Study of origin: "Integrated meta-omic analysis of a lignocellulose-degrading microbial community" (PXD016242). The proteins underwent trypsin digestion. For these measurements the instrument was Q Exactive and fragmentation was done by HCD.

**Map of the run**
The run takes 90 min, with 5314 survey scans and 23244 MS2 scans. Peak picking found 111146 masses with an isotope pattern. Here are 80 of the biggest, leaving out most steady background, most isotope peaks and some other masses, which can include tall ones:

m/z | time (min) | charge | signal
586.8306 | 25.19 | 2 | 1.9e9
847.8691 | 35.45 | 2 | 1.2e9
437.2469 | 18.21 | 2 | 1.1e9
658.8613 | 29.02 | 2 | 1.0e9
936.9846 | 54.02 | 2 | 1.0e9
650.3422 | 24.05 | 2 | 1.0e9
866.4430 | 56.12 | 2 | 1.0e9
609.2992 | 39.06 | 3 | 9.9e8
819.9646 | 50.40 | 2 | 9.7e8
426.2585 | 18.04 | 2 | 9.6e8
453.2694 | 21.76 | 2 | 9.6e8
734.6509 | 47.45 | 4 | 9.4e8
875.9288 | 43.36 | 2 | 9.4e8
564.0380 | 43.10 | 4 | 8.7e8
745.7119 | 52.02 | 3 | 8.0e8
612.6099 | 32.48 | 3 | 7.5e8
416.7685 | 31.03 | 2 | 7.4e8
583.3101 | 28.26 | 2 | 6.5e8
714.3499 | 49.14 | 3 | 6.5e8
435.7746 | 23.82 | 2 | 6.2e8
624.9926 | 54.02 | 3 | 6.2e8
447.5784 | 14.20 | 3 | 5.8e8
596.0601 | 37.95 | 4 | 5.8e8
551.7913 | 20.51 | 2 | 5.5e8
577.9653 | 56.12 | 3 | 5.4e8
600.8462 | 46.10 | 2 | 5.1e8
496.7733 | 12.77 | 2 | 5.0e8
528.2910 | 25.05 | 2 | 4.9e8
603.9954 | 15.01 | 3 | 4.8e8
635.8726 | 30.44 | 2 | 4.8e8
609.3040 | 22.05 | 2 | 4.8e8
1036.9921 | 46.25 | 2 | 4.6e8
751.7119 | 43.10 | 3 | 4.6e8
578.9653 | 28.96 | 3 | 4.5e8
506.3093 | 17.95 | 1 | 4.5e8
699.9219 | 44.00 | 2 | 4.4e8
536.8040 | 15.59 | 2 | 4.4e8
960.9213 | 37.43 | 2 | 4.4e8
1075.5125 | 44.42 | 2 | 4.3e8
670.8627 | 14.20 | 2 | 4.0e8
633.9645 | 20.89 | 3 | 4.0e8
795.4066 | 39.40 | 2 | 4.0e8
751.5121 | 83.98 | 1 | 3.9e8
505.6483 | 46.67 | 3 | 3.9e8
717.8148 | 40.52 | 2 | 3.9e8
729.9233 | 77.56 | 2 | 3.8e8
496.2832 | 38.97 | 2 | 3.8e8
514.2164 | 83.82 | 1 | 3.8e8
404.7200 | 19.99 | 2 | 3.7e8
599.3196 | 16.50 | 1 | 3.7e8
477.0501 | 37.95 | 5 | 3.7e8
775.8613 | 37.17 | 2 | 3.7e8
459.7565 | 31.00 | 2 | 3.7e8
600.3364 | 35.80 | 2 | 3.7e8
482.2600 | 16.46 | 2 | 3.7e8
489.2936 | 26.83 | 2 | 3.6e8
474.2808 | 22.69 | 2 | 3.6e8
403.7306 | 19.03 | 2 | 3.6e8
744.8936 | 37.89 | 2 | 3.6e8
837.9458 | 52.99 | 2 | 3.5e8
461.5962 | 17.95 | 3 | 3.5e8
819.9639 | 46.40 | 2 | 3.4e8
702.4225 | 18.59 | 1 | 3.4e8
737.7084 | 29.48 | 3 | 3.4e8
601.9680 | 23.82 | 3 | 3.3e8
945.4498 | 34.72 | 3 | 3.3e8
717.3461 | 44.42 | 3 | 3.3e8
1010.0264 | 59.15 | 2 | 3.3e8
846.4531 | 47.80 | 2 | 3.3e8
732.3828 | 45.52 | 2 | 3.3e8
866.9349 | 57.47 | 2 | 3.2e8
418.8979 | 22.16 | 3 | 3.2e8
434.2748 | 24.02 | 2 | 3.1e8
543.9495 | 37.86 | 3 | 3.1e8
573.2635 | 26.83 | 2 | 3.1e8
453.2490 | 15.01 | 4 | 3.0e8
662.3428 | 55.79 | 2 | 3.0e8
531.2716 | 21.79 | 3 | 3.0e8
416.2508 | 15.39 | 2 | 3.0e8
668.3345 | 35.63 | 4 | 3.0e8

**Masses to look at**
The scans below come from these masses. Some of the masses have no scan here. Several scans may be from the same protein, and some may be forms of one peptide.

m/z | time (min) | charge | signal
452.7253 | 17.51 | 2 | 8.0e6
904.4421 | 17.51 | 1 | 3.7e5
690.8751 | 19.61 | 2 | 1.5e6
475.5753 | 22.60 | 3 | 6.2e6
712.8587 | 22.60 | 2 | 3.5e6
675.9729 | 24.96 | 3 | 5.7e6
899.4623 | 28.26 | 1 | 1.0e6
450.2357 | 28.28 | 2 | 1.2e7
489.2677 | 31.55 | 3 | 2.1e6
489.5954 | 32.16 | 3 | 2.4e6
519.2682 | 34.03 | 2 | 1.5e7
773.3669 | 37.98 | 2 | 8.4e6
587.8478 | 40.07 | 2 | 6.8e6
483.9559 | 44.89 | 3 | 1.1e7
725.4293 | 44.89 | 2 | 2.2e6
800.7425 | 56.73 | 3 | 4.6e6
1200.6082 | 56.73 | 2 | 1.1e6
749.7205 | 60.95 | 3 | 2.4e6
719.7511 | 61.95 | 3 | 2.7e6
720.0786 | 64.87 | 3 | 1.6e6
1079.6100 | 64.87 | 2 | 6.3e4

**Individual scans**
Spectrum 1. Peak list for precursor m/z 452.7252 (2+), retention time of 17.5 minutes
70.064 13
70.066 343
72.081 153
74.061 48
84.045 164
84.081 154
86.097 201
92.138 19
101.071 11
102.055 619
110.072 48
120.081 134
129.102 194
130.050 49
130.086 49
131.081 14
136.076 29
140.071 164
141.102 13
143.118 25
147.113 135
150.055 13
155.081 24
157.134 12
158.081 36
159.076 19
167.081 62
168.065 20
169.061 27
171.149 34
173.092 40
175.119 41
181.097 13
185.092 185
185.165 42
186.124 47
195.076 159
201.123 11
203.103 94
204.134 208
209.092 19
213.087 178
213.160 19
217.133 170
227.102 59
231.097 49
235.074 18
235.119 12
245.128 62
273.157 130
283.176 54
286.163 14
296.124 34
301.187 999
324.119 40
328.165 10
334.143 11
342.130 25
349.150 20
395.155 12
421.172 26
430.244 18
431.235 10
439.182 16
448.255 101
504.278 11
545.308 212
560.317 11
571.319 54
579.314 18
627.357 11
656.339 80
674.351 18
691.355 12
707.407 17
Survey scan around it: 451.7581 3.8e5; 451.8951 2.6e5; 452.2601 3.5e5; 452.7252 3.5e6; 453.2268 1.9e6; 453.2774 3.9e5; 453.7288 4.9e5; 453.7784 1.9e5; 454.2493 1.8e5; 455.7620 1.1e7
Peptide: ETEPFPGK, very high
Source protein: UDP-N-acetylmuramoyl-tripeptide--D-alanyl-D-alanine ligase (murF, A3DE30, Acetivibrio thermocellus)
Peak labels:
y3: 301.19
a1: 102.06
immonium P: 70.07
y5: 545.31
y2: 204.13
y1-H2O: 129.10
b2-H2O: 213.09
int PF-CO: 217.13
immonium E-H2O: 84.05
immonium K-NH3: 84.08
y1: 147.11
immonium F: 120.08
y5++: 273.16
y4: 448.26
a2: 203.10
y6-H2O: 656.34
int PF: 245.13
int EP: 227.10
y3-H2O: 283.18
b2: 231.10
y1-NH3: 130.09
immonium T: 74.06
y2-H2O: 186.12
b3-H2O: 342.13
int PG: 155.08
int EP-H2O: 209.09
y4-H2O: 430.24
y6: 674.35
b4-H2O: 439.18

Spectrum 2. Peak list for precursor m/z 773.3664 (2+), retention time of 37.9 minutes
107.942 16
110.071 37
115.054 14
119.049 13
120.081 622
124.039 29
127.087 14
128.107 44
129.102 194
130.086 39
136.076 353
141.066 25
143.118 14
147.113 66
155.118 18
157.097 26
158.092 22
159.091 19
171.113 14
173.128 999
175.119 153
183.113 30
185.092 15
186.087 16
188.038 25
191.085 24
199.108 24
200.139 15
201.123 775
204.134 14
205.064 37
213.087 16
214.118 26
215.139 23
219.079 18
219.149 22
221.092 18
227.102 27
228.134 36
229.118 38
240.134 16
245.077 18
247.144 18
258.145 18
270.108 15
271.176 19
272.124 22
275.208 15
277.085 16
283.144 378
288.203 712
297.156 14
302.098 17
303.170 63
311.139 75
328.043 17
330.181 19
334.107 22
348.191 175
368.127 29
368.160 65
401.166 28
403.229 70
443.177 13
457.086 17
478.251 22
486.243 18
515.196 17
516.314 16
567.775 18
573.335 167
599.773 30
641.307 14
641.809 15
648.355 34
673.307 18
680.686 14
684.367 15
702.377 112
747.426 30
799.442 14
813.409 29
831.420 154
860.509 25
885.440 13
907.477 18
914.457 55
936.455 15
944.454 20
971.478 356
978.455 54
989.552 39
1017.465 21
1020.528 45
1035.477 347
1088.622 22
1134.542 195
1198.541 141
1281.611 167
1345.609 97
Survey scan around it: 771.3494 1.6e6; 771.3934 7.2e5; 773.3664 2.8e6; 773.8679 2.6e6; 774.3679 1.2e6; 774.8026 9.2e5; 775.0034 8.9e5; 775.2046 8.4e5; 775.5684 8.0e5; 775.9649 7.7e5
Peptide: TVFYGM[Oxidation]EEGLDLR, very high
Source protein: UDP-N-acetylmuramoyl-tripeptide--D-alanyl-D-alanine ligase (murF, A3DE30, Acetivibrio thermocellus)
Peak labels:
a2: 173.13
b2: 201.12
y2: 288.20
immonium F: 120.08
int FY-CO: 283.14
y9-CH4SO: 971.48
immonium Y: 136.08
y9: 1035.48
y10-CH4SO: 1134.54
b3: 348.19
y5: 573.34
y11-CH4SO: 1281.61
y7: 831.42
y1: 175.12
y10: 1198.54
y6: 702.38
y11: 1345.61
int FY: 311.14
y3: 403.23
int FYG: 368.16
y8-CH4SO: 914.46
y8: 978.46
int LD: 229.12
int GM[Oxidation]: 205.06
y10++: 599.77
b2-H2O: 183.11
y7-H2O: 813.41
int YGM[Oxidation]: 368.13
y1-NH3: 158.09
int GM[Oxidation]E: 334.11
int VF-CO: 219.15
y9-H2O: 1017.47
b3-H2O: 330.18
y2-NH3: 271.18
y11++: 673.31
int YG: 221.09
y10-CH4SO++: 567.78
int VF: 247.14
int FYGM[Oxidation]: 515.20
int M[Oxidation]E: 277.09
y4: 516.31
y11-CH4SO++ M+1: 641.81
y6-H2O: 684.37
y11-CH4SO++: 641.31
int GL-CO: 143.12
int GL: 171.11

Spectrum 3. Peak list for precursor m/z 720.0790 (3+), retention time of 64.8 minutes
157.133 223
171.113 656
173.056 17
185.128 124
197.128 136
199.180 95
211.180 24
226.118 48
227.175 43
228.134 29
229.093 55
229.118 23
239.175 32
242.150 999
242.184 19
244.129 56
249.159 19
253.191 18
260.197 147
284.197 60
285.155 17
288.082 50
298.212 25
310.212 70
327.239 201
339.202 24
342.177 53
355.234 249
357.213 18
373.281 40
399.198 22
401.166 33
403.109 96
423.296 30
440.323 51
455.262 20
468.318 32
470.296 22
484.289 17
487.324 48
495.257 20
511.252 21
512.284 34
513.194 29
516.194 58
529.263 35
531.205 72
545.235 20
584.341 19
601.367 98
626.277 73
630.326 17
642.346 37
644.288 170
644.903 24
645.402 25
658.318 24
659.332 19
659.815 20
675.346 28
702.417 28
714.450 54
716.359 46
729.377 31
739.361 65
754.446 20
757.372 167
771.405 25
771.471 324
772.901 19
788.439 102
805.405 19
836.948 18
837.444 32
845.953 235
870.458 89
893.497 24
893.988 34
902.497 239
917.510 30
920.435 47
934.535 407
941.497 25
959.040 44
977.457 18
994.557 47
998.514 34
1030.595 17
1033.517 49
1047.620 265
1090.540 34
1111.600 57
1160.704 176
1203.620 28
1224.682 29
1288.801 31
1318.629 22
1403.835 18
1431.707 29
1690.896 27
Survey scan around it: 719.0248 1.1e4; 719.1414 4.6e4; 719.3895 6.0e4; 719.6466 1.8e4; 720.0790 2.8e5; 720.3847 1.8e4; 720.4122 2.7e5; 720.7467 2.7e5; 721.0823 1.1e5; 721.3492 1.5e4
Peptide: GLAILN[Deamidated]GDDKLLYGLNNLLK, very high
Source protein: UDP-N-acetylmuramoyl-tripeptide--D-alanyl-D-alanine ligase (murF, A3DE30, Acetivibrio thermocellus)
Peak labels:
b3: 242.15
b2: 171.11
y8: 934.54
y7: 771.47
y9: 1047.62
b4: 355.23
y16++: 902.50
y15++: 845.95
int LA-CO: 157.13
a4: 327.24
y10: 1160.70
y2: 260.20
int LA: 185.13
y14++: 788.44
y5: 601.37
int N[Deamidated]GDD: 403.11
int IL-CO: 199.18
b11: 1111.60
int DK: 244.13
int NN: 229.09
y6: 714.45
int LNN: 342.18
a5: 440.32
int N[Deamidated]GD: 288.08
y4: 487.32
y18++: 994.56
y17++: 959.04
int IL: 227.18
y3: 373.28
b10: 998.51
y16-NH3++: 893.99
int LN[Deamidated]GD: 401.17
b5: 468.32
y15-NH3++: 837.44
y11: 1288.80
y8-NH3: 917.51
b12: 1224.68
int LN: 228.13
y12++: 702.42
y15: 1690.90
int LAI: 298.21
y11++ M+1: 645.40
b18-NH3++: 941.50
y16-H2O++: 893.50
y11++: 644.90
int LN[Deamidated]: 229.12
y4-NH3: 470.30
int GLNN: 399.20
y7-NH3: 754.45
int LNNL: 455.26
y2-H2O: 242.18
y5-NH3: 584.34
int DKL: 357.21
y12: 1403.84
y15-H2O++: 836.95
y9-NH3: 1030.60
int N[Deamidated]G: 173.06
int GLN: 285.16

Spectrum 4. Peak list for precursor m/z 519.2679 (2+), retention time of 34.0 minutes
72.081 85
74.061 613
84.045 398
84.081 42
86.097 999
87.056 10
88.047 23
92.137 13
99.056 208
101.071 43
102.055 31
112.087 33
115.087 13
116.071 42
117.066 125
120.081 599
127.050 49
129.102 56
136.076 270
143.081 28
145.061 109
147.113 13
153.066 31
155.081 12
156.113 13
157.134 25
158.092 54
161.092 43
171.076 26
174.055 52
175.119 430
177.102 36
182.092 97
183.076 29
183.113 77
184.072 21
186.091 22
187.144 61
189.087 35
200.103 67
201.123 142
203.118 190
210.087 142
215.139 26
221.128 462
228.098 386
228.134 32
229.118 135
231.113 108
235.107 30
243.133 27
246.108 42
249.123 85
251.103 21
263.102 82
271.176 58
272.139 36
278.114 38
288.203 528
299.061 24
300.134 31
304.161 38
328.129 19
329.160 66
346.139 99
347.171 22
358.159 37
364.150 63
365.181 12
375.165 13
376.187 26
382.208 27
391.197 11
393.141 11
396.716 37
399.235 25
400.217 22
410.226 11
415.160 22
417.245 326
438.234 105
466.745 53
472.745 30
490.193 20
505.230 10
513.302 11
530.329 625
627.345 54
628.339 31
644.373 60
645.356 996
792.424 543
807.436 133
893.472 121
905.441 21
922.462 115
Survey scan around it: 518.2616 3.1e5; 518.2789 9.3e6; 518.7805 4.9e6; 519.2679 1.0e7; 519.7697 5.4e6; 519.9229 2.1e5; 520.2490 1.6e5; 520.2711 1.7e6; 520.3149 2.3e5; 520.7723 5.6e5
Peptide: GSTFDIEIR, very high
Source protein: UDP-N-acetylmuramoyl-tripeptide--D-alanyl-D-alanine ligase (murF, A3DE30, Acetivibrio thermocellus)
Peak labels:
immonium L/I: 86.10
y5: 645.36
y4: 530.33
immonium T: 74.06
immonium F: 120.08
y6: 792.42
y2: 288.20
int TF-CO: 221.13
y1: 175.12
immonium E-H2O: 84.05
b3-H2O: 228.10
y3: 417.25
int DI-CO: 201.12
int DI: 229.12
a2: 117.07
y7: 893.47
b2: 145.06
int TF-H2O: 231.11
y7-H2O++: 438.23
int TFD-H2O: 346.14
int TF: 249.12
int FD: 263.10
int TFD: 364.15
y2-NH3: 271.18
y1-NH3: 158.09
y5-H2O: 627.35
b2-H2O: 127.05
int ST-CO: 161.09
b3: 246.11
int DIE: 358.16
y6++: 396.72
int ST: 189.09
immonium R-NH3: 112.09
immonium E: 102.06
int FD-CO: 235.11
int IE: 243.13
int IE-CO: 215.14
int FDI: 376.19
int ST-H2O: 171.08
y3-H2O: 399.24
y3-NH3: 400.22
b5-H2O: 490.19
b4-H2O: 375.17
y4-NH3: 513.30
int FDIE: 505.23

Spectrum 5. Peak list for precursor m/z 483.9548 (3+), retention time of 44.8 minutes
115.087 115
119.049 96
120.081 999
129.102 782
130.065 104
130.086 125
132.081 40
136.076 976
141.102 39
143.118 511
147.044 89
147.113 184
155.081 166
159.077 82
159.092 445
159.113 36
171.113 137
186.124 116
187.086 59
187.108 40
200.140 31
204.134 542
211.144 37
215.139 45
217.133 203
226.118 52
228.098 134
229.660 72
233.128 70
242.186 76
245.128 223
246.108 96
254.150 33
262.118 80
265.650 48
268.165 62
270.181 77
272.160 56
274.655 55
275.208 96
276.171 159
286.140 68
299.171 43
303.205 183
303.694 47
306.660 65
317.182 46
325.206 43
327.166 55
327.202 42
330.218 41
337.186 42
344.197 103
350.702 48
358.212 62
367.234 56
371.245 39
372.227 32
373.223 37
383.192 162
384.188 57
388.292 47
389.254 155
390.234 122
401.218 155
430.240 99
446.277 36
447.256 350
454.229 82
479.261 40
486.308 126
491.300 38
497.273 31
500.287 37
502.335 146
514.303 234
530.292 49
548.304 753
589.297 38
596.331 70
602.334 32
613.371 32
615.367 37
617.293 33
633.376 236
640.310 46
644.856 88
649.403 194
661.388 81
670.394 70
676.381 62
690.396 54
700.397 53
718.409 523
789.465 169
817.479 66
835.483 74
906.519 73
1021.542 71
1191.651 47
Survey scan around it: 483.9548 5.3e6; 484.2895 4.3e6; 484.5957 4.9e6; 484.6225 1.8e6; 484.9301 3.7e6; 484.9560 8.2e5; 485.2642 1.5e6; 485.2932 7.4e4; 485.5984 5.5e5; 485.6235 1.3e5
Peptide: FKIPFVGITGSVGK, very high
Source protein: UDP-N-acetylmuramoyl-tripeptide--D-alanyl-D-alanine ligase (murF, A3DE30, Acetivibrio thermocellus)
Peak labels:
immonium F: 120.08
y1-H2O: 129.10
y6: 548.30
y2: 204.13
y8: 718.41
int GI-CO: 143.12
y5: 447.26
b5: 633.38
int PFVGI: 514.30
int PF: 245.13
int PF-CO: 217.13
y1: 147.11
y3: 303.21
b7: 789.47
b2: 276.17
int PFVG: 401.22
b3: 389.25
int GI: 171.11
int TGS-H2O: 228.10
b4: 486.31
y1-NH3: 130.09
y4: 390.23
b3-H2O++: 186.12
int PFV: 344.20
int TGS: 246.11
int TG: 159.08
y7: 661.39
int VGI: 270.18
int KI: 242.19
y9: 817.48
b6-NH3++: 358.21
int GIT: 272.16
y6++: 274.66
y8-H2O: 700.40
y6-H2O: 530.29
y8-H2O++: 350.70
y6-H2O++: 265.65
int IT: 215.14
y2-NH3: 187.11
b3-H2O: 371.25
b5-H2O: 615.37
int IP: 211.14
int GIT-H2O: 254.15
b3-NH3: 372.23
Another precursor seems to contribute: YPGLDAWFNLKK, 3+, precursor 484.60. Ions: y2 275.21, y3 388.29, y4 502.34, b6 617.29, y5 649.40, y6 835.48, y7 906.52, y8 1021.54, y10 1191.65

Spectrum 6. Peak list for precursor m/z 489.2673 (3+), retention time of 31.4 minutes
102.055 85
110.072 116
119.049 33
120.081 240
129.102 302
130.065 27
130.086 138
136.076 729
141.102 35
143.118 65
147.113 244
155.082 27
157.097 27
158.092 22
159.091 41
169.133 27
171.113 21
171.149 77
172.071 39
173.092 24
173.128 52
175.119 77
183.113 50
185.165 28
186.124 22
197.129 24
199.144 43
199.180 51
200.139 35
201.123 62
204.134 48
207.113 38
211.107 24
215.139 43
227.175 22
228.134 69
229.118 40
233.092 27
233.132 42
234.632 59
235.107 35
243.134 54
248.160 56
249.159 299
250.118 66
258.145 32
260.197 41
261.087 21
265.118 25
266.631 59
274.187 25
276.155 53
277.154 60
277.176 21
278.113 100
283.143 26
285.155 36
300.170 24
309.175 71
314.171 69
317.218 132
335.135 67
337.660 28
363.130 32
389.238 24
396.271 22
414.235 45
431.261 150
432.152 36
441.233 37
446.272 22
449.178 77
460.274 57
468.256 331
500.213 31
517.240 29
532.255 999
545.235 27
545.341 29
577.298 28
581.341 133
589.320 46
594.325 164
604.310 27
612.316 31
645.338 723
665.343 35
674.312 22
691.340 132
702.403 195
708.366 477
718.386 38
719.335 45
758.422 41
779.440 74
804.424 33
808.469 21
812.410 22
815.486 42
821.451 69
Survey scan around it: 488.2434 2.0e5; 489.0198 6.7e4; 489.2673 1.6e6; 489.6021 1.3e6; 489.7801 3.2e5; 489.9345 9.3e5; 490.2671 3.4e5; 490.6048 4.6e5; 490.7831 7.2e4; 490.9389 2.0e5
Peptide: M[Oxidation]RLDIINYNGLK, very high
Source protein: UDP-N-acetylmuramoyl-tripeptide--D-alanyl-D-alanine ligase (murF, A3DE30, Acetivibrio thermocellus)
Peak labels:
b4: 532.26
immonium Y: 136.08
b5: 645.34
y6: 708.37
b4-CH4SO: 468.26
y1-H2O: 129.10
y1: 147.11
y5: 594.33
y4: 431.26
y1-NH3: 130.09
b5-CH4SO: 581.34
y3: 317.22
y6-NH3: 691.34
int NY: 278.11
int NYNG: 449.18
b5-H2O++: 314.17
int IN: 228.13
y7: 821.45
int YNG: 335.14
int NY-CO: 250.12
int GL-CO: 143.12
int LD-CO: 201.12
b4++: 266.63
int II-CO: 199.18
y4-NH3: 414.24
y2: 260.20
b6: 758.42
int LD: 229.12
int NG: 172.07
int NGL: 285.16
int IN-CO: 200.14
y7-NH3: 804.42
y5-NH3: 577.30
int II: 227.18
int GL: 171.11
b7-CH4SO: 808.47
Another precursor seems to contribute: YIIEAIEK, 2+, precursor 489.78. Ions: y2 276.16, b2 277.15, y3 389.24, y4 460.27, y5 589.32, y6 702.40, y7 815.49

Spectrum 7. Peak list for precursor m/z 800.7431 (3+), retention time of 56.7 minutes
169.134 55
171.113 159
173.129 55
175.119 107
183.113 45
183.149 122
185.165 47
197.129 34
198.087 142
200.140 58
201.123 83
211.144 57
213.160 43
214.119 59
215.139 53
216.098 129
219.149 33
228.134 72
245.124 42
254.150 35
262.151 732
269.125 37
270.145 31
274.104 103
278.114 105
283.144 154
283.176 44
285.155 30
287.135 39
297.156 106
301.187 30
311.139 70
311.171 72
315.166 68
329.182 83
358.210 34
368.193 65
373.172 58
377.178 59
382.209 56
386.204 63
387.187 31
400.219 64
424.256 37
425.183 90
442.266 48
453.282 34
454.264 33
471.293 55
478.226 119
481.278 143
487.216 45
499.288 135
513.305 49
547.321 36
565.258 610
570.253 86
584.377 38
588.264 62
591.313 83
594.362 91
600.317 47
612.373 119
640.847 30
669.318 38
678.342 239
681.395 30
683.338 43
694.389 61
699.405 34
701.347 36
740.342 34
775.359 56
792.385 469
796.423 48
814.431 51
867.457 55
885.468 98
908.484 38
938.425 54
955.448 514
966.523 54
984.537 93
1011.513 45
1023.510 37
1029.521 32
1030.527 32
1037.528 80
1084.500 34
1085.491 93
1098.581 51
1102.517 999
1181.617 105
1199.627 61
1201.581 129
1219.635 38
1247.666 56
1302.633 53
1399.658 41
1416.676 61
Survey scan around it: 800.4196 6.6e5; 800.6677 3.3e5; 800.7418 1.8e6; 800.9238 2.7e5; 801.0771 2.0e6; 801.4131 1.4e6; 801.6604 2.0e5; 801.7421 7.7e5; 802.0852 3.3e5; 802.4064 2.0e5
Peptide: AVGGTLISGEVNTVFYNISTDSR, very high
Source protein: UDP-N-acetylmuramoyl-tripeptide--D-alanyl-D-alanine ligase (murF, A3DE30, Acetivibrio thermocellus)
Peak labels:
y9: 1102.52
y2: 262.15
y5: 565.26
y8: 955.45
y7: 792.39
y6: 678.34
b2: 171.11
int FY-CO: 283.14
b6-H2O: 481.28
int NT-H2O: 198.09
b6: 499.29
int NT: 216.10
y10: 1201.58
y4: 478.23
b7: 612.37
y1: 175.12
int VNT-H2O: 297.16
int YN: 278.11
b13-H2O: 1181.62
int SGE: 274.10
b10: 885.47
y9-NH3: 1085.49
b11: 984.54
b7-H2O: 594.36
int FYN: 425.18
int GGTL: 329.18
int IS: 201.12
b3: 228.13
int FY: 311.14
int VNT: 315.17
b5-H2O: 368.19
b5: 386.20
y12: 1416.68
b13: 1199.63
y3: 377.18
int VN: 214.12
a3: 200.14
int SGEV: 373.17
y7-NH3: 775.36
b10-H2O: 867.46
int IS-CO: 173.13
a6: 471.29
y8-NH3: 938.43
b11-H2O: 966.52
y11: 1302.63
int TL: 215.14
b12: 1098.58
int IS-H2O: 183.11
y2-NH3: 245.12
y12-NH3: 1399.66
a7: 584.38
b8: 699.41
a5: 358.21
y9-H2O: 1084.50
int TL-H2O: 197.13
int ISGE: 387.19
b8-H2O: 681.40
b4: 285.16

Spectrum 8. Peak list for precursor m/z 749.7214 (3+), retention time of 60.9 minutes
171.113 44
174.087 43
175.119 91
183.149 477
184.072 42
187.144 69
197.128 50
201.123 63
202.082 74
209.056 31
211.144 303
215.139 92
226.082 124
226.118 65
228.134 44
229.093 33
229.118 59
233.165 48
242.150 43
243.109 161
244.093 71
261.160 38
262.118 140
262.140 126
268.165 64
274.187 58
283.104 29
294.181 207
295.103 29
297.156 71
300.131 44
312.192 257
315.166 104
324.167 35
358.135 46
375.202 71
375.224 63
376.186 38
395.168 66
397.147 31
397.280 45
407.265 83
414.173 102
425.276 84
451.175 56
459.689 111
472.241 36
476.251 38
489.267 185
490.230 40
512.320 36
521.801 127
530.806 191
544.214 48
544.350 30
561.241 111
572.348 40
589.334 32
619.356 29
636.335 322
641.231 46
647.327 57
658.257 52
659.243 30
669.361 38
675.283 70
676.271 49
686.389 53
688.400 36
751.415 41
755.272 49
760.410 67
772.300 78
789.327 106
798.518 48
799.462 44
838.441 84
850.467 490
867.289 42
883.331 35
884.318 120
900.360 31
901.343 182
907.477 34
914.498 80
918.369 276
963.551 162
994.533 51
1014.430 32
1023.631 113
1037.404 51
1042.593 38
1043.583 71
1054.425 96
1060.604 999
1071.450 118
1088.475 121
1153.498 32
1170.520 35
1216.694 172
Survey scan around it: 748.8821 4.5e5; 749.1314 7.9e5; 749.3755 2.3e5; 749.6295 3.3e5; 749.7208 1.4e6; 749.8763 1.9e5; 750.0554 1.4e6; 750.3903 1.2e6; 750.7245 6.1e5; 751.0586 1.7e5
Peptide: NQGNFNNEIGVPLTIFNLDK, very high
Source protein: UDP-N-acetylmuramoyl-tripeptide--D-alanyl-D-alanine ligase (murF, A3DE30, Acetivibrio thermocellus)
Peak labels:
y9: 1060.60
y7: 850.47
int PL-CO: 183.15
y5: 636.34
int PL: 211.14
b8: 918.37
int PLT: 312.19
int PLT-H2O: 294.18
y9++: 530.81
y4: 489.27
b8-NH3: 901.34
y11: 1216.69
y8: 963.55
b2: 243.11
int NF: 262.12
y9-H2O++: 521.80
y2: 262.14
b2-NH3: 226.08
b10: 1088.48
b10-NH3: 1071.45
b5: 561.24
b7: 789.33
b4: 414.17
int LT: 215.14
int PLTI: 425.28
b7-NH3: 772.30
int NE: 244.09
y9-NH3: 1043.58
int IFN: 375.20
b6: 675.28
int LT-CO: 187.14
int LD-CO: 201.12
y3: 375.22
int LD: 229.12
int PLTIFN: 686.39
b6-NH3: 658.26
int VP: 197.13
int IF-CO: 233.17
b5-NH3: 544.21
int NNE: 358.14
int IG: 171.11
b3: 300.13
int NL: 228.13
int PLTIF: 572.35
int FNLD: 490.23
int TIFN: 476.25
int IF: 261.16
y9-H2O: 1042.59
y4-NH3: 472.24
b11-NH3: 1170.52
int NN: 229.09
b9-NH3: 1014.43
b4-NH3: 397.15
b8-H2O: 900.36
b3-NH3: 283.10

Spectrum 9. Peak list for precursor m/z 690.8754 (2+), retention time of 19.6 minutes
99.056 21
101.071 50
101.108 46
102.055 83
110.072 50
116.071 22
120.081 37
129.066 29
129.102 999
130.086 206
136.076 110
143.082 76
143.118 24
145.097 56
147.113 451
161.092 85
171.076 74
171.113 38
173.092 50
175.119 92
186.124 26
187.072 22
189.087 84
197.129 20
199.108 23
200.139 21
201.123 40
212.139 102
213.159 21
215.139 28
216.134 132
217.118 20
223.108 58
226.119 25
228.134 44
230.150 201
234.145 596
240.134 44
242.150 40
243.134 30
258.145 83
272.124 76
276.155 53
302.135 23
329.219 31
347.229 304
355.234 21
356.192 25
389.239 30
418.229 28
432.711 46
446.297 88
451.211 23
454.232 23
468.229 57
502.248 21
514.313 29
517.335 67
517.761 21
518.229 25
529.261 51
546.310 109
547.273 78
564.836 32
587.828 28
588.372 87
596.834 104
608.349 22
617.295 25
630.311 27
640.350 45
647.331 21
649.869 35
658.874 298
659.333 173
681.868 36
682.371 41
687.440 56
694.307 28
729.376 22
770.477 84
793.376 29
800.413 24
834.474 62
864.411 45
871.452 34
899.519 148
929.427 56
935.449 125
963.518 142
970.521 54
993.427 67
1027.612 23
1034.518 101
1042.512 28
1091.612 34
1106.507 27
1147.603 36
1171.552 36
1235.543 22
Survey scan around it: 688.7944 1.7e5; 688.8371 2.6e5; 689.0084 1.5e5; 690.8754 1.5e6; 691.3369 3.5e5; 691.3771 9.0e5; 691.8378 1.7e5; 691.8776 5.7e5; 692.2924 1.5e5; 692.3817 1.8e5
Peptide: TSTKEM[Oxidation]VAAVLSK, very high
Source protein: UDP-N-acetylmuramoyl-tripeptide--D-alanyl-D-alanine ligase (murF, A3DE30, Acetivibrio thermocellus)
Peak labels:
y1-H2O: 129.10
y2: 234.15
y1: 147.11
y3: 347.23
prec-CH4SO++: 658.87
y1-NH3: 130.09
int TK: 230.15
y9-CH4SO: 899.52
y9: 963.52
y2-H2O: 216.13
b9: 935.45
y10++: 546.31
y11++: 596.83
int TK-H2O: 212.14
b10: 1034.52
y4: 446.30
y6: 588.37
a2: 161.09
b2: 189.09
y8-CH4SO: 770.48
immonium E: 102.06
int KE: 258.15
b5: 547.27
b3-H2O: 272.12
int AA: 143.08
b2-H2O: 171.08
y5: 517.34
y8: 834.47
b9++: 468.23
y7: 687.44
b10-CH4SO: 970.52
b5-H2O: 529.26
b8++: 432.71
immonium K: 101.11
b8: 864.41
y12++: 640.35
int KE-H2O: 240.13
prec-H2O++ M+1: 682.37
int VAA: 242.15
int LS: 201.12
int VA: 171.11
prec-H2O++: 681.87
b11: 1147.60
y10: 1091.61
b9-CH4SO: 871.45
y11-CH4SO++: 564.84
y3-H2O: 329.22
y10-CH4SO++: 514.31
b7: 793.38
y11-H2O++: 587.83
b6: 694.31
b4: 418.23
b6-CH4SO: 630.31
int VA-CO: 143.12
b8-CH4SO: 800.41
y10-CH4SO: 1027.61
b7-CH4SO: 729.38
y12-CH4SO++: 608.35
int VL: 213.16
b10++: 517.76
int AAVL: 355.23
y2-NH3: 217.12

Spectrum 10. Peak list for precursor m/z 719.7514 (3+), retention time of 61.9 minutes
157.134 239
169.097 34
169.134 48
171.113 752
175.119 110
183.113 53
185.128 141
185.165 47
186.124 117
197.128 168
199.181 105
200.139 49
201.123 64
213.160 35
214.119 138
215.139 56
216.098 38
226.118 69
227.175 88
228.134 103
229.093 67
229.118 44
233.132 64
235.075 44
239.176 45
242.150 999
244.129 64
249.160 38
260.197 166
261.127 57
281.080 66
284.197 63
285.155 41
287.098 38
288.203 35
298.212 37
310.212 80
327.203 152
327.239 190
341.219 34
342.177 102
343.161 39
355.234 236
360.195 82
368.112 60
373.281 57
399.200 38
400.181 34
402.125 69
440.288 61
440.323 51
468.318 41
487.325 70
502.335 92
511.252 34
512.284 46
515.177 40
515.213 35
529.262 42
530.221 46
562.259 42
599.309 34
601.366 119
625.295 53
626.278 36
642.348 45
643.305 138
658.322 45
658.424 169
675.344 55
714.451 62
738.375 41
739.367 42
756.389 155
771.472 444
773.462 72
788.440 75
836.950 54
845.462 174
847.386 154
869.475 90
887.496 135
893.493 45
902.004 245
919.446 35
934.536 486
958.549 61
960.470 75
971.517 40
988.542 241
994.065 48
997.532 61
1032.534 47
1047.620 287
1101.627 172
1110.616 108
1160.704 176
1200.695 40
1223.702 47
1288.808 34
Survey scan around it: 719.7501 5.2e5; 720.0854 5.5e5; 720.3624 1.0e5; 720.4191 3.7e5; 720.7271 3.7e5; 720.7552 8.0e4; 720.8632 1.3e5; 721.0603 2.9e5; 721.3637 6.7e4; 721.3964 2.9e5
Compared with scan 3, the neutral mass is about 0.98 Da lighter. Recurring here: that scan's y5, y6, y7, y8, y9, y10, y11 and y14++. Moved by the same mass, divided by the ion's charge: scan 3's b10 to 997.53, b11 to 1110.62, b12 to 1223.70, y15++ to 845.46, y16++ to 902.00.
Peptide: GLAILNGDDKLLYGLNNLLK, very high
Source protein: UDP-N-acetylmuramoyl-tripeptide--D-alanyl-D-alanine ligase (murF, A3DE30, Acetivibrio thermocellus)
Peak labels:
b3: 242.15
b2: 171.11
y8: 934.54
y7: 771.47
y9: 1047.62
y16++: 902.00
int LA-CO: 157.13
b4: 355.23
a4: 327.24
y10: 1160.70
y15++: 845.46
y2: 260.20
int LA: 185.13
y5: 601.37
b11: 1110.62
int IL-CO: 199.18
int LN: 228.13
int LNN: 342.18
int IL: 227.18
y14++: 788.44
y4: 487.33
int NGDD: 402.13
int NN: 229.09
int DK: 244.13
y6: 714.45
y17++: 958.55
b10: 997.53
y3: 373.28
y15-NH3++: 836.95
a5: 440.32
int LN-CO: 200.14
y18++: 994.07
b12: 1223.70
y16-NH3++: 893.49
b5: 468.32
int LNG: 285.16
int GLNN: 399.20
int NGD: 287.10
int LAI: 298.21
int LNGD: 400.18
int ILN: 341.22
y11: 1288.81

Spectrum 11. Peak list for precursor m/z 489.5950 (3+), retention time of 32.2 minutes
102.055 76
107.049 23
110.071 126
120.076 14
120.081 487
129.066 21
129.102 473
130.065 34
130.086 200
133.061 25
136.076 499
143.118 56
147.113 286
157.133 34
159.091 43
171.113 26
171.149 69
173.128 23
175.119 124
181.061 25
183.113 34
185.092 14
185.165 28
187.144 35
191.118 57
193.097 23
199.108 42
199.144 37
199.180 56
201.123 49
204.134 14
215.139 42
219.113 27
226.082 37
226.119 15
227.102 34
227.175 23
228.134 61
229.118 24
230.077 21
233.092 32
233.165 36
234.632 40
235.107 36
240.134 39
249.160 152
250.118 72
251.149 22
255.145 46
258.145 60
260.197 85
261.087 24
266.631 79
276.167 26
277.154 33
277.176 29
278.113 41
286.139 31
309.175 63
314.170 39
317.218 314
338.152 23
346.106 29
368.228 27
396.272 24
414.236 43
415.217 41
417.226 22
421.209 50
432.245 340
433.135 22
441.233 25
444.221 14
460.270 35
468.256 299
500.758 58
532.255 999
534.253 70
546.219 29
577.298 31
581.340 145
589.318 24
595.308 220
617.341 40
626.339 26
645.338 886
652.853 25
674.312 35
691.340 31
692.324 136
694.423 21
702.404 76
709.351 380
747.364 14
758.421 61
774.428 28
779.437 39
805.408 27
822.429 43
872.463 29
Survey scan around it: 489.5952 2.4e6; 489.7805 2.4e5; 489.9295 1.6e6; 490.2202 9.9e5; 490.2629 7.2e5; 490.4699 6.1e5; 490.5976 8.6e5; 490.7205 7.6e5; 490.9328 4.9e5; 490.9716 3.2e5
Compared with scan 6, the neutral mass is about 0.98 Da heavier. Shared peaks include that scan's b4, b4++, b5, b6, y1, y2 and y3. Moved by the same mass: scan 6's y4 to 432.25, y5 to 595.31, y6 to 709.35, y7 to 822.43.
Peptide: M[Oxidation]RLDIINYN[Deamidated]GLK, very high
Source protein: UDP-N-acetylmuramoyl-tripeptide--D-alanyl-D-alanine ligase (murF, A3DE30, Acetivibrio thermocellus)
Peak labels:
b4: 532.26
b5: 645.34
immonium Y: 136.08
y1-H2O: 129.10
y6: 709.35
y4: 432.25
y3: 317.22
b4-CH4SO: 468.26
y1: 147.11
y5: 595.31
y1-NH3: 130.09
b5-CH4SO: 581.34
y6-NH3: 692.32
y2: 260.20
b4++: 266.63
int NY-CO: 250.12
int IN: 228.13
b6: 758.42
int II-CO: 199.18
int GL-CO: 143.12
int LD-CO: 201.12
y7: 822.43
y4-H2O: 414.24
y4-NH3: 415.22
int NY: 278.11
a5: 617.34
b5-H2O++: 314.17
int N[Deamidated]GL: 286.14
b7: 872.46
y7-NH3: 805.41
int GL: 171.11
int LD: 229.12
int II: 227.18
b3: 417.23
b6-CH4SO: 694.42

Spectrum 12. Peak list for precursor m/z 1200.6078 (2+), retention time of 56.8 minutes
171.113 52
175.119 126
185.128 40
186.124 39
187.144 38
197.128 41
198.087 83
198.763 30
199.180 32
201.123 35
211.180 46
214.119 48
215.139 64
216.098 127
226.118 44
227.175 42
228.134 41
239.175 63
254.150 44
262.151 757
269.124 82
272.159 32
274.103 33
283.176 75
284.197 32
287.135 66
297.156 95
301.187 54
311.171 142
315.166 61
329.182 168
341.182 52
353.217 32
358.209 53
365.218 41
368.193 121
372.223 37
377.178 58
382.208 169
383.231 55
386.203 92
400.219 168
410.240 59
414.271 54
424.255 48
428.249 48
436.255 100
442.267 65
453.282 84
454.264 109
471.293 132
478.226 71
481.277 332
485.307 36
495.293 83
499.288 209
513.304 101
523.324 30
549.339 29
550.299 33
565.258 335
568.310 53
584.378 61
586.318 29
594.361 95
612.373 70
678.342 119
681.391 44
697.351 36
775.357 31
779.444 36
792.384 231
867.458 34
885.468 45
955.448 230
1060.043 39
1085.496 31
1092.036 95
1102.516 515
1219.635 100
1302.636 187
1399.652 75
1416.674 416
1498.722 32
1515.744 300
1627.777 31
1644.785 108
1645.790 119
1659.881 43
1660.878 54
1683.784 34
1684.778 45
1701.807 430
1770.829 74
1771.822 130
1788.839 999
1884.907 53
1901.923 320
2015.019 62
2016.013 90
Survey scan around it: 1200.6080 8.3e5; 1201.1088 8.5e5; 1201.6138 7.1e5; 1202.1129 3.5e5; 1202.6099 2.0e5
The same neutral mass as scan 7, in a different charge state and at about the same time. The peaks in common include scan 7's y4, y5, y6, y7, y8, y9, y11 and y12.
Peptide: AVGGTLISGEVNTVFYNISTDSR, high
Source protein: UDP-N-acetylmuramoyl-tripeptide--D-alanyl-D-alanine ligase (murF, A3DE30, Acetivibrio thermocellus)
Peak labels:
y16: 1788.84
y2: 262.15
y9: 1102.52
y15: 1701.81
y12: 1416.67
y5: 565.26
b6-H2O: 481.28
y17: 1901.92
y13: 1515.74
y7: 792.38
y8: 955.45
b6: 499.29
y11: 1302.64
int GGTL: 329.18
a6: 471.29
y16-NH3: 1771.82
int NT: 216.10
y1: 175.12
b5-H2O: 368.19
y14 M+1: 1645.79
y6: 678.34
y14: 1644.79
int VNT-H2O: 297.16
b7-H2O: 594.36
b5: 386.20
y18 M+1: 2016.01
int NT-H2O: 198.09
y12-NH3: 1399.65
y16-H2O: 1770.83
y4: 478.23
b7: 612.37
int TL: 215.14
y18: 2015.02
int VNT: 315.17
a7: 584.38
y3: 377.18
a5: 358.21
y17-NH3: 1884.91
b2: 171.11
int VN: 214.12
y15-NH3: 1684.78
b10: 885.47
int GTL-H2O: 254.15
b8-H2O: 681.39
int LI: 227.18
b3: 228.13
int TL-H2O: 197.13
int VN-CO: 186.12
int TL-CO: 187.14
int IS: 201.12
y15-H2O: 1683.78
b10-H2O: 867.46
int SGE: 274.10
y13-NH3: 1498.72
int GTL: 272.16
int LI-CO: 199.18
y9-NH3: 1085.50
y7-NH3: 775.36

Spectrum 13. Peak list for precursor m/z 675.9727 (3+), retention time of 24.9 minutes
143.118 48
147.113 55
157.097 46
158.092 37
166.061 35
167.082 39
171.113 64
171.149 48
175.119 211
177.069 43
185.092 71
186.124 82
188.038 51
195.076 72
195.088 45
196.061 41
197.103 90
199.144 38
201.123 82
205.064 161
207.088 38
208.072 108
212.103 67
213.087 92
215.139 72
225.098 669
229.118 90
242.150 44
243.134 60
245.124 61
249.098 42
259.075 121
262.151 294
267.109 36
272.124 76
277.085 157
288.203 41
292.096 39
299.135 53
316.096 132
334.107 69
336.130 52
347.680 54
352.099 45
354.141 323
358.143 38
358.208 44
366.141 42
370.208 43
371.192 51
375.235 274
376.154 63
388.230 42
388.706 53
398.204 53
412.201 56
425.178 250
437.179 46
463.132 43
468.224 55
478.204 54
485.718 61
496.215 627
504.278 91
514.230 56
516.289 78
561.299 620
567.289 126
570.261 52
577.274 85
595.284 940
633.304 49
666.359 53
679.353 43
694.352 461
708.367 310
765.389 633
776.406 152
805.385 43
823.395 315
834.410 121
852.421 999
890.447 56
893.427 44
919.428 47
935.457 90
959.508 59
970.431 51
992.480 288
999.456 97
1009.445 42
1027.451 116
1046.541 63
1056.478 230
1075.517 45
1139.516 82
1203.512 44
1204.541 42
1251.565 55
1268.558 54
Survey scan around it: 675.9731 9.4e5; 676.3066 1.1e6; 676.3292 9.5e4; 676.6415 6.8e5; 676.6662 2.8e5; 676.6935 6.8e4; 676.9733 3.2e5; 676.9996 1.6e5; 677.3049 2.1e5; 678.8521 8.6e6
Peptide: SHEAAVVEM[Oxidation]GM[Oxidation]SGFGEISR, very high
Source protein: UDP-N-acetylmuramoyl-tripeptide--D-alanyl-D-alanine ligase (murF, A3DE30, Acetivibrio thermocellus)
Peak labels:
y8: 852.42
b6: 595.28
b2: 225.10
y7: 765.39
b5: 496.22
y5: 561.30
b7: 694.35
b3: 354.14
b8: 823.40
y6: 708.37
y2: 262.15
y10-CH4SO: 992.48
y3: 375.24
b4: 425.18
y10: 1056.48
y1: 175.12
int M[Oxidation]G: 205.06
int EM[Oxidation]: 277.09
int EM[Oxidation]G-H2O: 316.10
a6: 567.29
y8-H2O: 834.41
int EM[Oxidation]-H2O: 259.08
b10: 1027.45
y9: 999.46
y4: 504.28
y9-CH4SO: 935.46
a2: 197.10
int VE: 229.12
b6-H2O: 577.27
int IS: 201.12
y11-CH4SO: 1139.52
int EAA: 272.12
int EI-CO: 215.14
int EM[Oxidation]G: 334.11
int AV: 171.11
int VEM[Oxidation]: 376.15
y2-NH3: 245.12
b9++: 485.72
int EI: 243.13
b10++: 514.23
b8++: 412.20
a5: 468.22
y12-CH4SO: 1268.56
b5-H2O: 478.20
b7++: 347.68
a7: 666.36
b3-H2O: 336.13
b9: 970.43
int EAAV: 371.19
int AV-CO: 143.12
int VV-CO: 171.15
int M[Oxidation]GM[Oxidation]: 352.10
y3-NH3: 358.21
int AAV: 242.15
y11: 1203.51
b8-H2O: 805.39
int M[Oxidation]G-CO: 177.07
int HE-H2O: 249.10
b10-H2O: 1009.45
int GM[Oxidation]S: 292.10
int VEM[Oxidation]-H2O: 358.14
b2-H2O: 207.09
int VV: 199.14
y1-NH3: 158.09
int HE: 267.11

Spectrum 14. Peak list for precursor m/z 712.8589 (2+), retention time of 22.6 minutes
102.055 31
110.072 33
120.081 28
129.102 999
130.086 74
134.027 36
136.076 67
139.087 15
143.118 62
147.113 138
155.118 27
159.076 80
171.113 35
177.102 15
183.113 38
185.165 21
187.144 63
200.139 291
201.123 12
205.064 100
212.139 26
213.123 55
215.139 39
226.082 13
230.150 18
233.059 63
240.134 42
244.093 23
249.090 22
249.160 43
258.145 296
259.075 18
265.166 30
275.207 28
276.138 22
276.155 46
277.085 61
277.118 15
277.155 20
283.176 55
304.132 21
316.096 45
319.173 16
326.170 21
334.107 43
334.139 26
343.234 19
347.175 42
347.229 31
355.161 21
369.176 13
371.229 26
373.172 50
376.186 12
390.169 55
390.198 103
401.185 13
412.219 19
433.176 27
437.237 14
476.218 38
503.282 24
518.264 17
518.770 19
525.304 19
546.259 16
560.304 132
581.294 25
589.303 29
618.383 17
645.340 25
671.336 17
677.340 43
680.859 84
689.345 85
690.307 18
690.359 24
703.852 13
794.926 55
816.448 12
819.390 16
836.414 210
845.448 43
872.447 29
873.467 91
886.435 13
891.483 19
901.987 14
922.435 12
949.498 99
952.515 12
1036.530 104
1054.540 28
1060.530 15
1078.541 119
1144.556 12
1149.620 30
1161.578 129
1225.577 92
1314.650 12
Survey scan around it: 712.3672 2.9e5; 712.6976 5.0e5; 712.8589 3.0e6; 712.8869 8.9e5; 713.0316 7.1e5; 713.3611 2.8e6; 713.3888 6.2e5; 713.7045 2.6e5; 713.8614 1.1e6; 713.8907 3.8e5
Peptide: AKM[Oxidation]EIFEGLNEK, very high
Source protein: UDP-N-acetylmuramoyl-tripeptide--D-alanyl-D-alanine ligase (murF, A3DE30, Acetivibrio thermocellus)
Peak labels:
y1-H2O: 129.10
y2-H2O: 258.15
b2: 200.14
y7: 836.41
y1: 147.11
y5: 560.30
y10-CH4SO: 1161.58
y9: 1078.54
y3: 390.20
y8: 949.50
y10: 1225.58
y6: 689.35
prec-CH4SO++: 680.86
y1-NH3: 130.09
b3-CH4SO: 283.18
int M[Oxidation]EI: 390.17
y3-NH3: 373.17
y2: 276.16
y11++: 677.34
b3: 347.18
b2-NH3: 183.11
b4: 476.22
immonium E: 102.06
b5: 589.30
immonium F: 120.08
int FEG: 334.14
y11-CH4SO++: 645.34
y4: 503.28
b5-CH4SO: 525.30
b9++ M+1: 518.77
b4-CH4SO: 412.22
y6-H2O: 671.34
b9++: 518.26
y7-NH3: 819.39
y9-H2O: 1060.53
prec-H2O++: 703.85
b8: 922.44

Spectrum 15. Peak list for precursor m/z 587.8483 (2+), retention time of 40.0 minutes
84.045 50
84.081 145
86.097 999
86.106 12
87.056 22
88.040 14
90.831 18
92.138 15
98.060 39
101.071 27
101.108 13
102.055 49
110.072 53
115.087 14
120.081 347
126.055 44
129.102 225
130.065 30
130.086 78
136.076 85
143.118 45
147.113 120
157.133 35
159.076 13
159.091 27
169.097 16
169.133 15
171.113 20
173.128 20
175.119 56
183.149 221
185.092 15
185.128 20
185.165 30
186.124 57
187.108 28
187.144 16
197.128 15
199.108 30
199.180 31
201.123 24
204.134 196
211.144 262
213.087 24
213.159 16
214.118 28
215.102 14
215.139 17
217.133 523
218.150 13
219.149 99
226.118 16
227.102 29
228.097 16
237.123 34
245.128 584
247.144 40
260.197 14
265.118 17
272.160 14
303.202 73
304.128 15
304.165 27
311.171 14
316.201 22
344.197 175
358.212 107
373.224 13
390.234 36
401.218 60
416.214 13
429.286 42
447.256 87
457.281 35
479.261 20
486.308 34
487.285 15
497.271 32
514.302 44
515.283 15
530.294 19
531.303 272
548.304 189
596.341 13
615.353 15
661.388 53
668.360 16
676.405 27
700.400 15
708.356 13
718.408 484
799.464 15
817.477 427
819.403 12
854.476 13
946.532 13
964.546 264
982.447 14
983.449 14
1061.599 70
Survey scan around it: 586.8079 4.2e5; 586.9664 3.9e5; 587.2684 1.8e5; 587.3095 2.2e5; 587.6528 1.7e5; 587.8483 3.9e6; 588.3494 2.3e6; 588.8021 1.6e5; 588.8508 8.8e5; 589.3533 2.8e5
Compared with scan 5, the neutral mass is about 275.16 Da lighter. Shared peaks include that scan's y2, y3, y4, y5, y6, y7, y8 and y9. Shifted by that mass: scan 5's b4 to 211.14 (b2 here), b5 to 358.21 (b3 here), b7 to 514.30 (b5 here).
Peptide: IPFVGITGSVGK, very high
Source protein: UDP-N-acetylmuramoyl-tripeptide--D-alanyl-D-alanine ligase (murF, A3DE30, Acetivibrio thermocellus)
Peak labels:
immonium L/I: 86.10
int PF: 245.13
int PF-CO: 217.13
y8: 718.41
y9: 817.48
immonium F: 120.08
y11++: 531.30
y10: 964.55
b2: 211.14
y1-H2O: 129.10
a2: 183.15
y2: 204.13
y6: 548.30
int PFV: 344.20
immonium K-NH3: 84.08
y1: 147.11
b3: 358.21
int FV-CO: 219.15
y5: 447.26
y1-NH3: 130.09
y3: 303.20
y11: 1061.60
int PFVG: 401.22
y2-H2O: 186.12
y7: 661.39
int GI-CO: 143.12
b5: 514.30
a4: 429.29
int FV: 247.14
y4: 390.23
b4: 457.28
a5: 486.31
y2-NH3: 187.11
int FVG: 304.17
int GI: 171.11
y6-H2O: 530.29
int IT: 215.14
int IT-CO: 187.14
int PFVGIT: 615.35
y8-H2O: 700.40
y9-H2O: 799.46
int IT-H2O: 197.13
int GIT: 272.16
immonium K: 101.11
y10-H2O: 946.53
int TG: 159.08
b9-H2O: 854.48

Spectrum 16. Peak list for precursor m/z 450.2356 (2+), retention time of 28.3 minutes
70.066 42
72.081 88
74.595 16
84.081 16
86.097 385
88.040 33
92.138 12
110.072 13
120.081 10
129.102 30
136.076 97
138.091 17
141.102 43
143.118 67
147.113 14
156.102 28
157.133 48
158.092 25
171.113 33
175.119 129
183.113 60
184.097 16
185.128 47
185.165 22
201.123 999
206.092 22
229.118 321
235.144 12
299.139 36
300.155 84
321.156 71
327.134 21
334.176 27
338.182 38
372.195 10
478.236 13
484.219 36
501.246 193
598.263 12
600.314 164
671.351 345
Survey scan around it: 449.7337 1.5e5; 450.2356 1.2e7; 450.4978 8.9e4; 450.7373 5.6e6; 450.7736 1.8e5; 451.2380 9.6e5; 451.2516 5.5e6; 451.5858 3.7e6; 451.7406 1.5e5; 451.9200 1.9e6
Peptide: DLAVYYR, very high
Source protein: UDP-N-acetylmuramoyl-tripeptide--D-alanyl-D-alanine ligase (murF, A3DE30, Acetivibrio thermocellus)
Peak labels:
a2: 201.12
immonium L/I: 86.10
y5: 671.35
b2: 229.12
y3: 501.25
y4: 600.31
y1: 175.12
immonium Y: 136.08
immonium V: 72.08
b3: 300.16
y2-NH3: 321.16
int AV-CO: 143.12
int LA-CO: 157.13
int LA: 185.13
y2: 338.18
int YY-CO: 299.14
y3-NH3: 484.22
int AV: 171.11
a1: 88.04
int AVY: 334.18
y1-NH3: 158.09
int YY: 327.13

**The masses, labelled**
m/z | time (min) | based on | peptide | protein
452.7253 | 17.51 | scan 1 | ETEPFPGK | murF
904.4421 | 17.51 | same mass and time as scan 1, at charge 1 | ETEPFPGK | murF
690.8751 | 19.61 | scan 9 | TSTKEM[Oxidation]VAAVLSK | murF
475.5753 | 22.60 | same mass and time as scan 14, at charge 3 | AKM[Oxidation]EIFEGLNEK | murF
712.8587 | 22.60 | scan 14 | AKM[Oxidation]EIFEGLNEK | murF
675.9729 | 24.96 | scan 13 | SHEAAVVEM[Oxidation]GM[Oxidation]SGFGEISR | murF
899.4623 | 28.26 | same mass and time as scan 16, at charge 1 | DLAVYYR | murF
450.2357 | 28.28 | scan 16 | DLAVYYR | murF
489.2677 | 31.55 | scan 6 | M[Oxidation]RLDIINYNGLK | murF
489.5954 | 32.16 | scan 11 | M[Oxidation]RLDIINYN[Deamidated]GLK | murF
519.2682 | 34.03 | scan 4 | GSTFDIEIR | murF
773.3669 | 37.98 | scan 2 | TVFYGM[Oxidation]EEGLDLR | murF
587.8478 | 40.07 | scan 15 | IPFVGITGSVGK | murF
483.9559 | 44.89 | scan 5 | FKIPFVGITGSVGK | murF
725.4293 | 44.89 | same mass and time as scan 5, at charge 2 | FKIPFVGITGSVGK | murF
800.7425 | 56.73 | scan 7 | AVGGTLISGEVNTVFYNISTDSR | murF
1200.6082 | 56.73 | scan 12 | AVGGTLISGEVNTVFYNISTDSR | murF
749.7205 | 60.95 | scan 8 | NQGNFNNEIGVPLTIFNLDK | murF
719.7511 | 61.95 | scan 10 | GLAILNGDDKLLYGLNNLLK | murF
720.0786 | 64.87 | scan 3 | GLAILN[Deamidated]GDDKLLYGLNNLLK | murF
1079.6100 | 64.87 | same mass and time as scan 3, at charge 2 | GLAILN[Deamidated]GDDKLLYGLNNLLK | murF

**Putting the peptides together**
- Scans 1, 2, 3, 4, 5, 6, 7, 8, 9, 10, 11, 12, 13, 14, 15 and 16: 13 peptides of UDP-N-acetylmuramoyl-tripeptide--D-alanyl-D-alanine ligase (murF, A3DE30, Acetivibrio thermocellus). These scans cover residues 12-34, 72-79, 93-99, 102-128, 135-173, 205-236, 239-251, 262-270 and 318-329 of its 457 residues.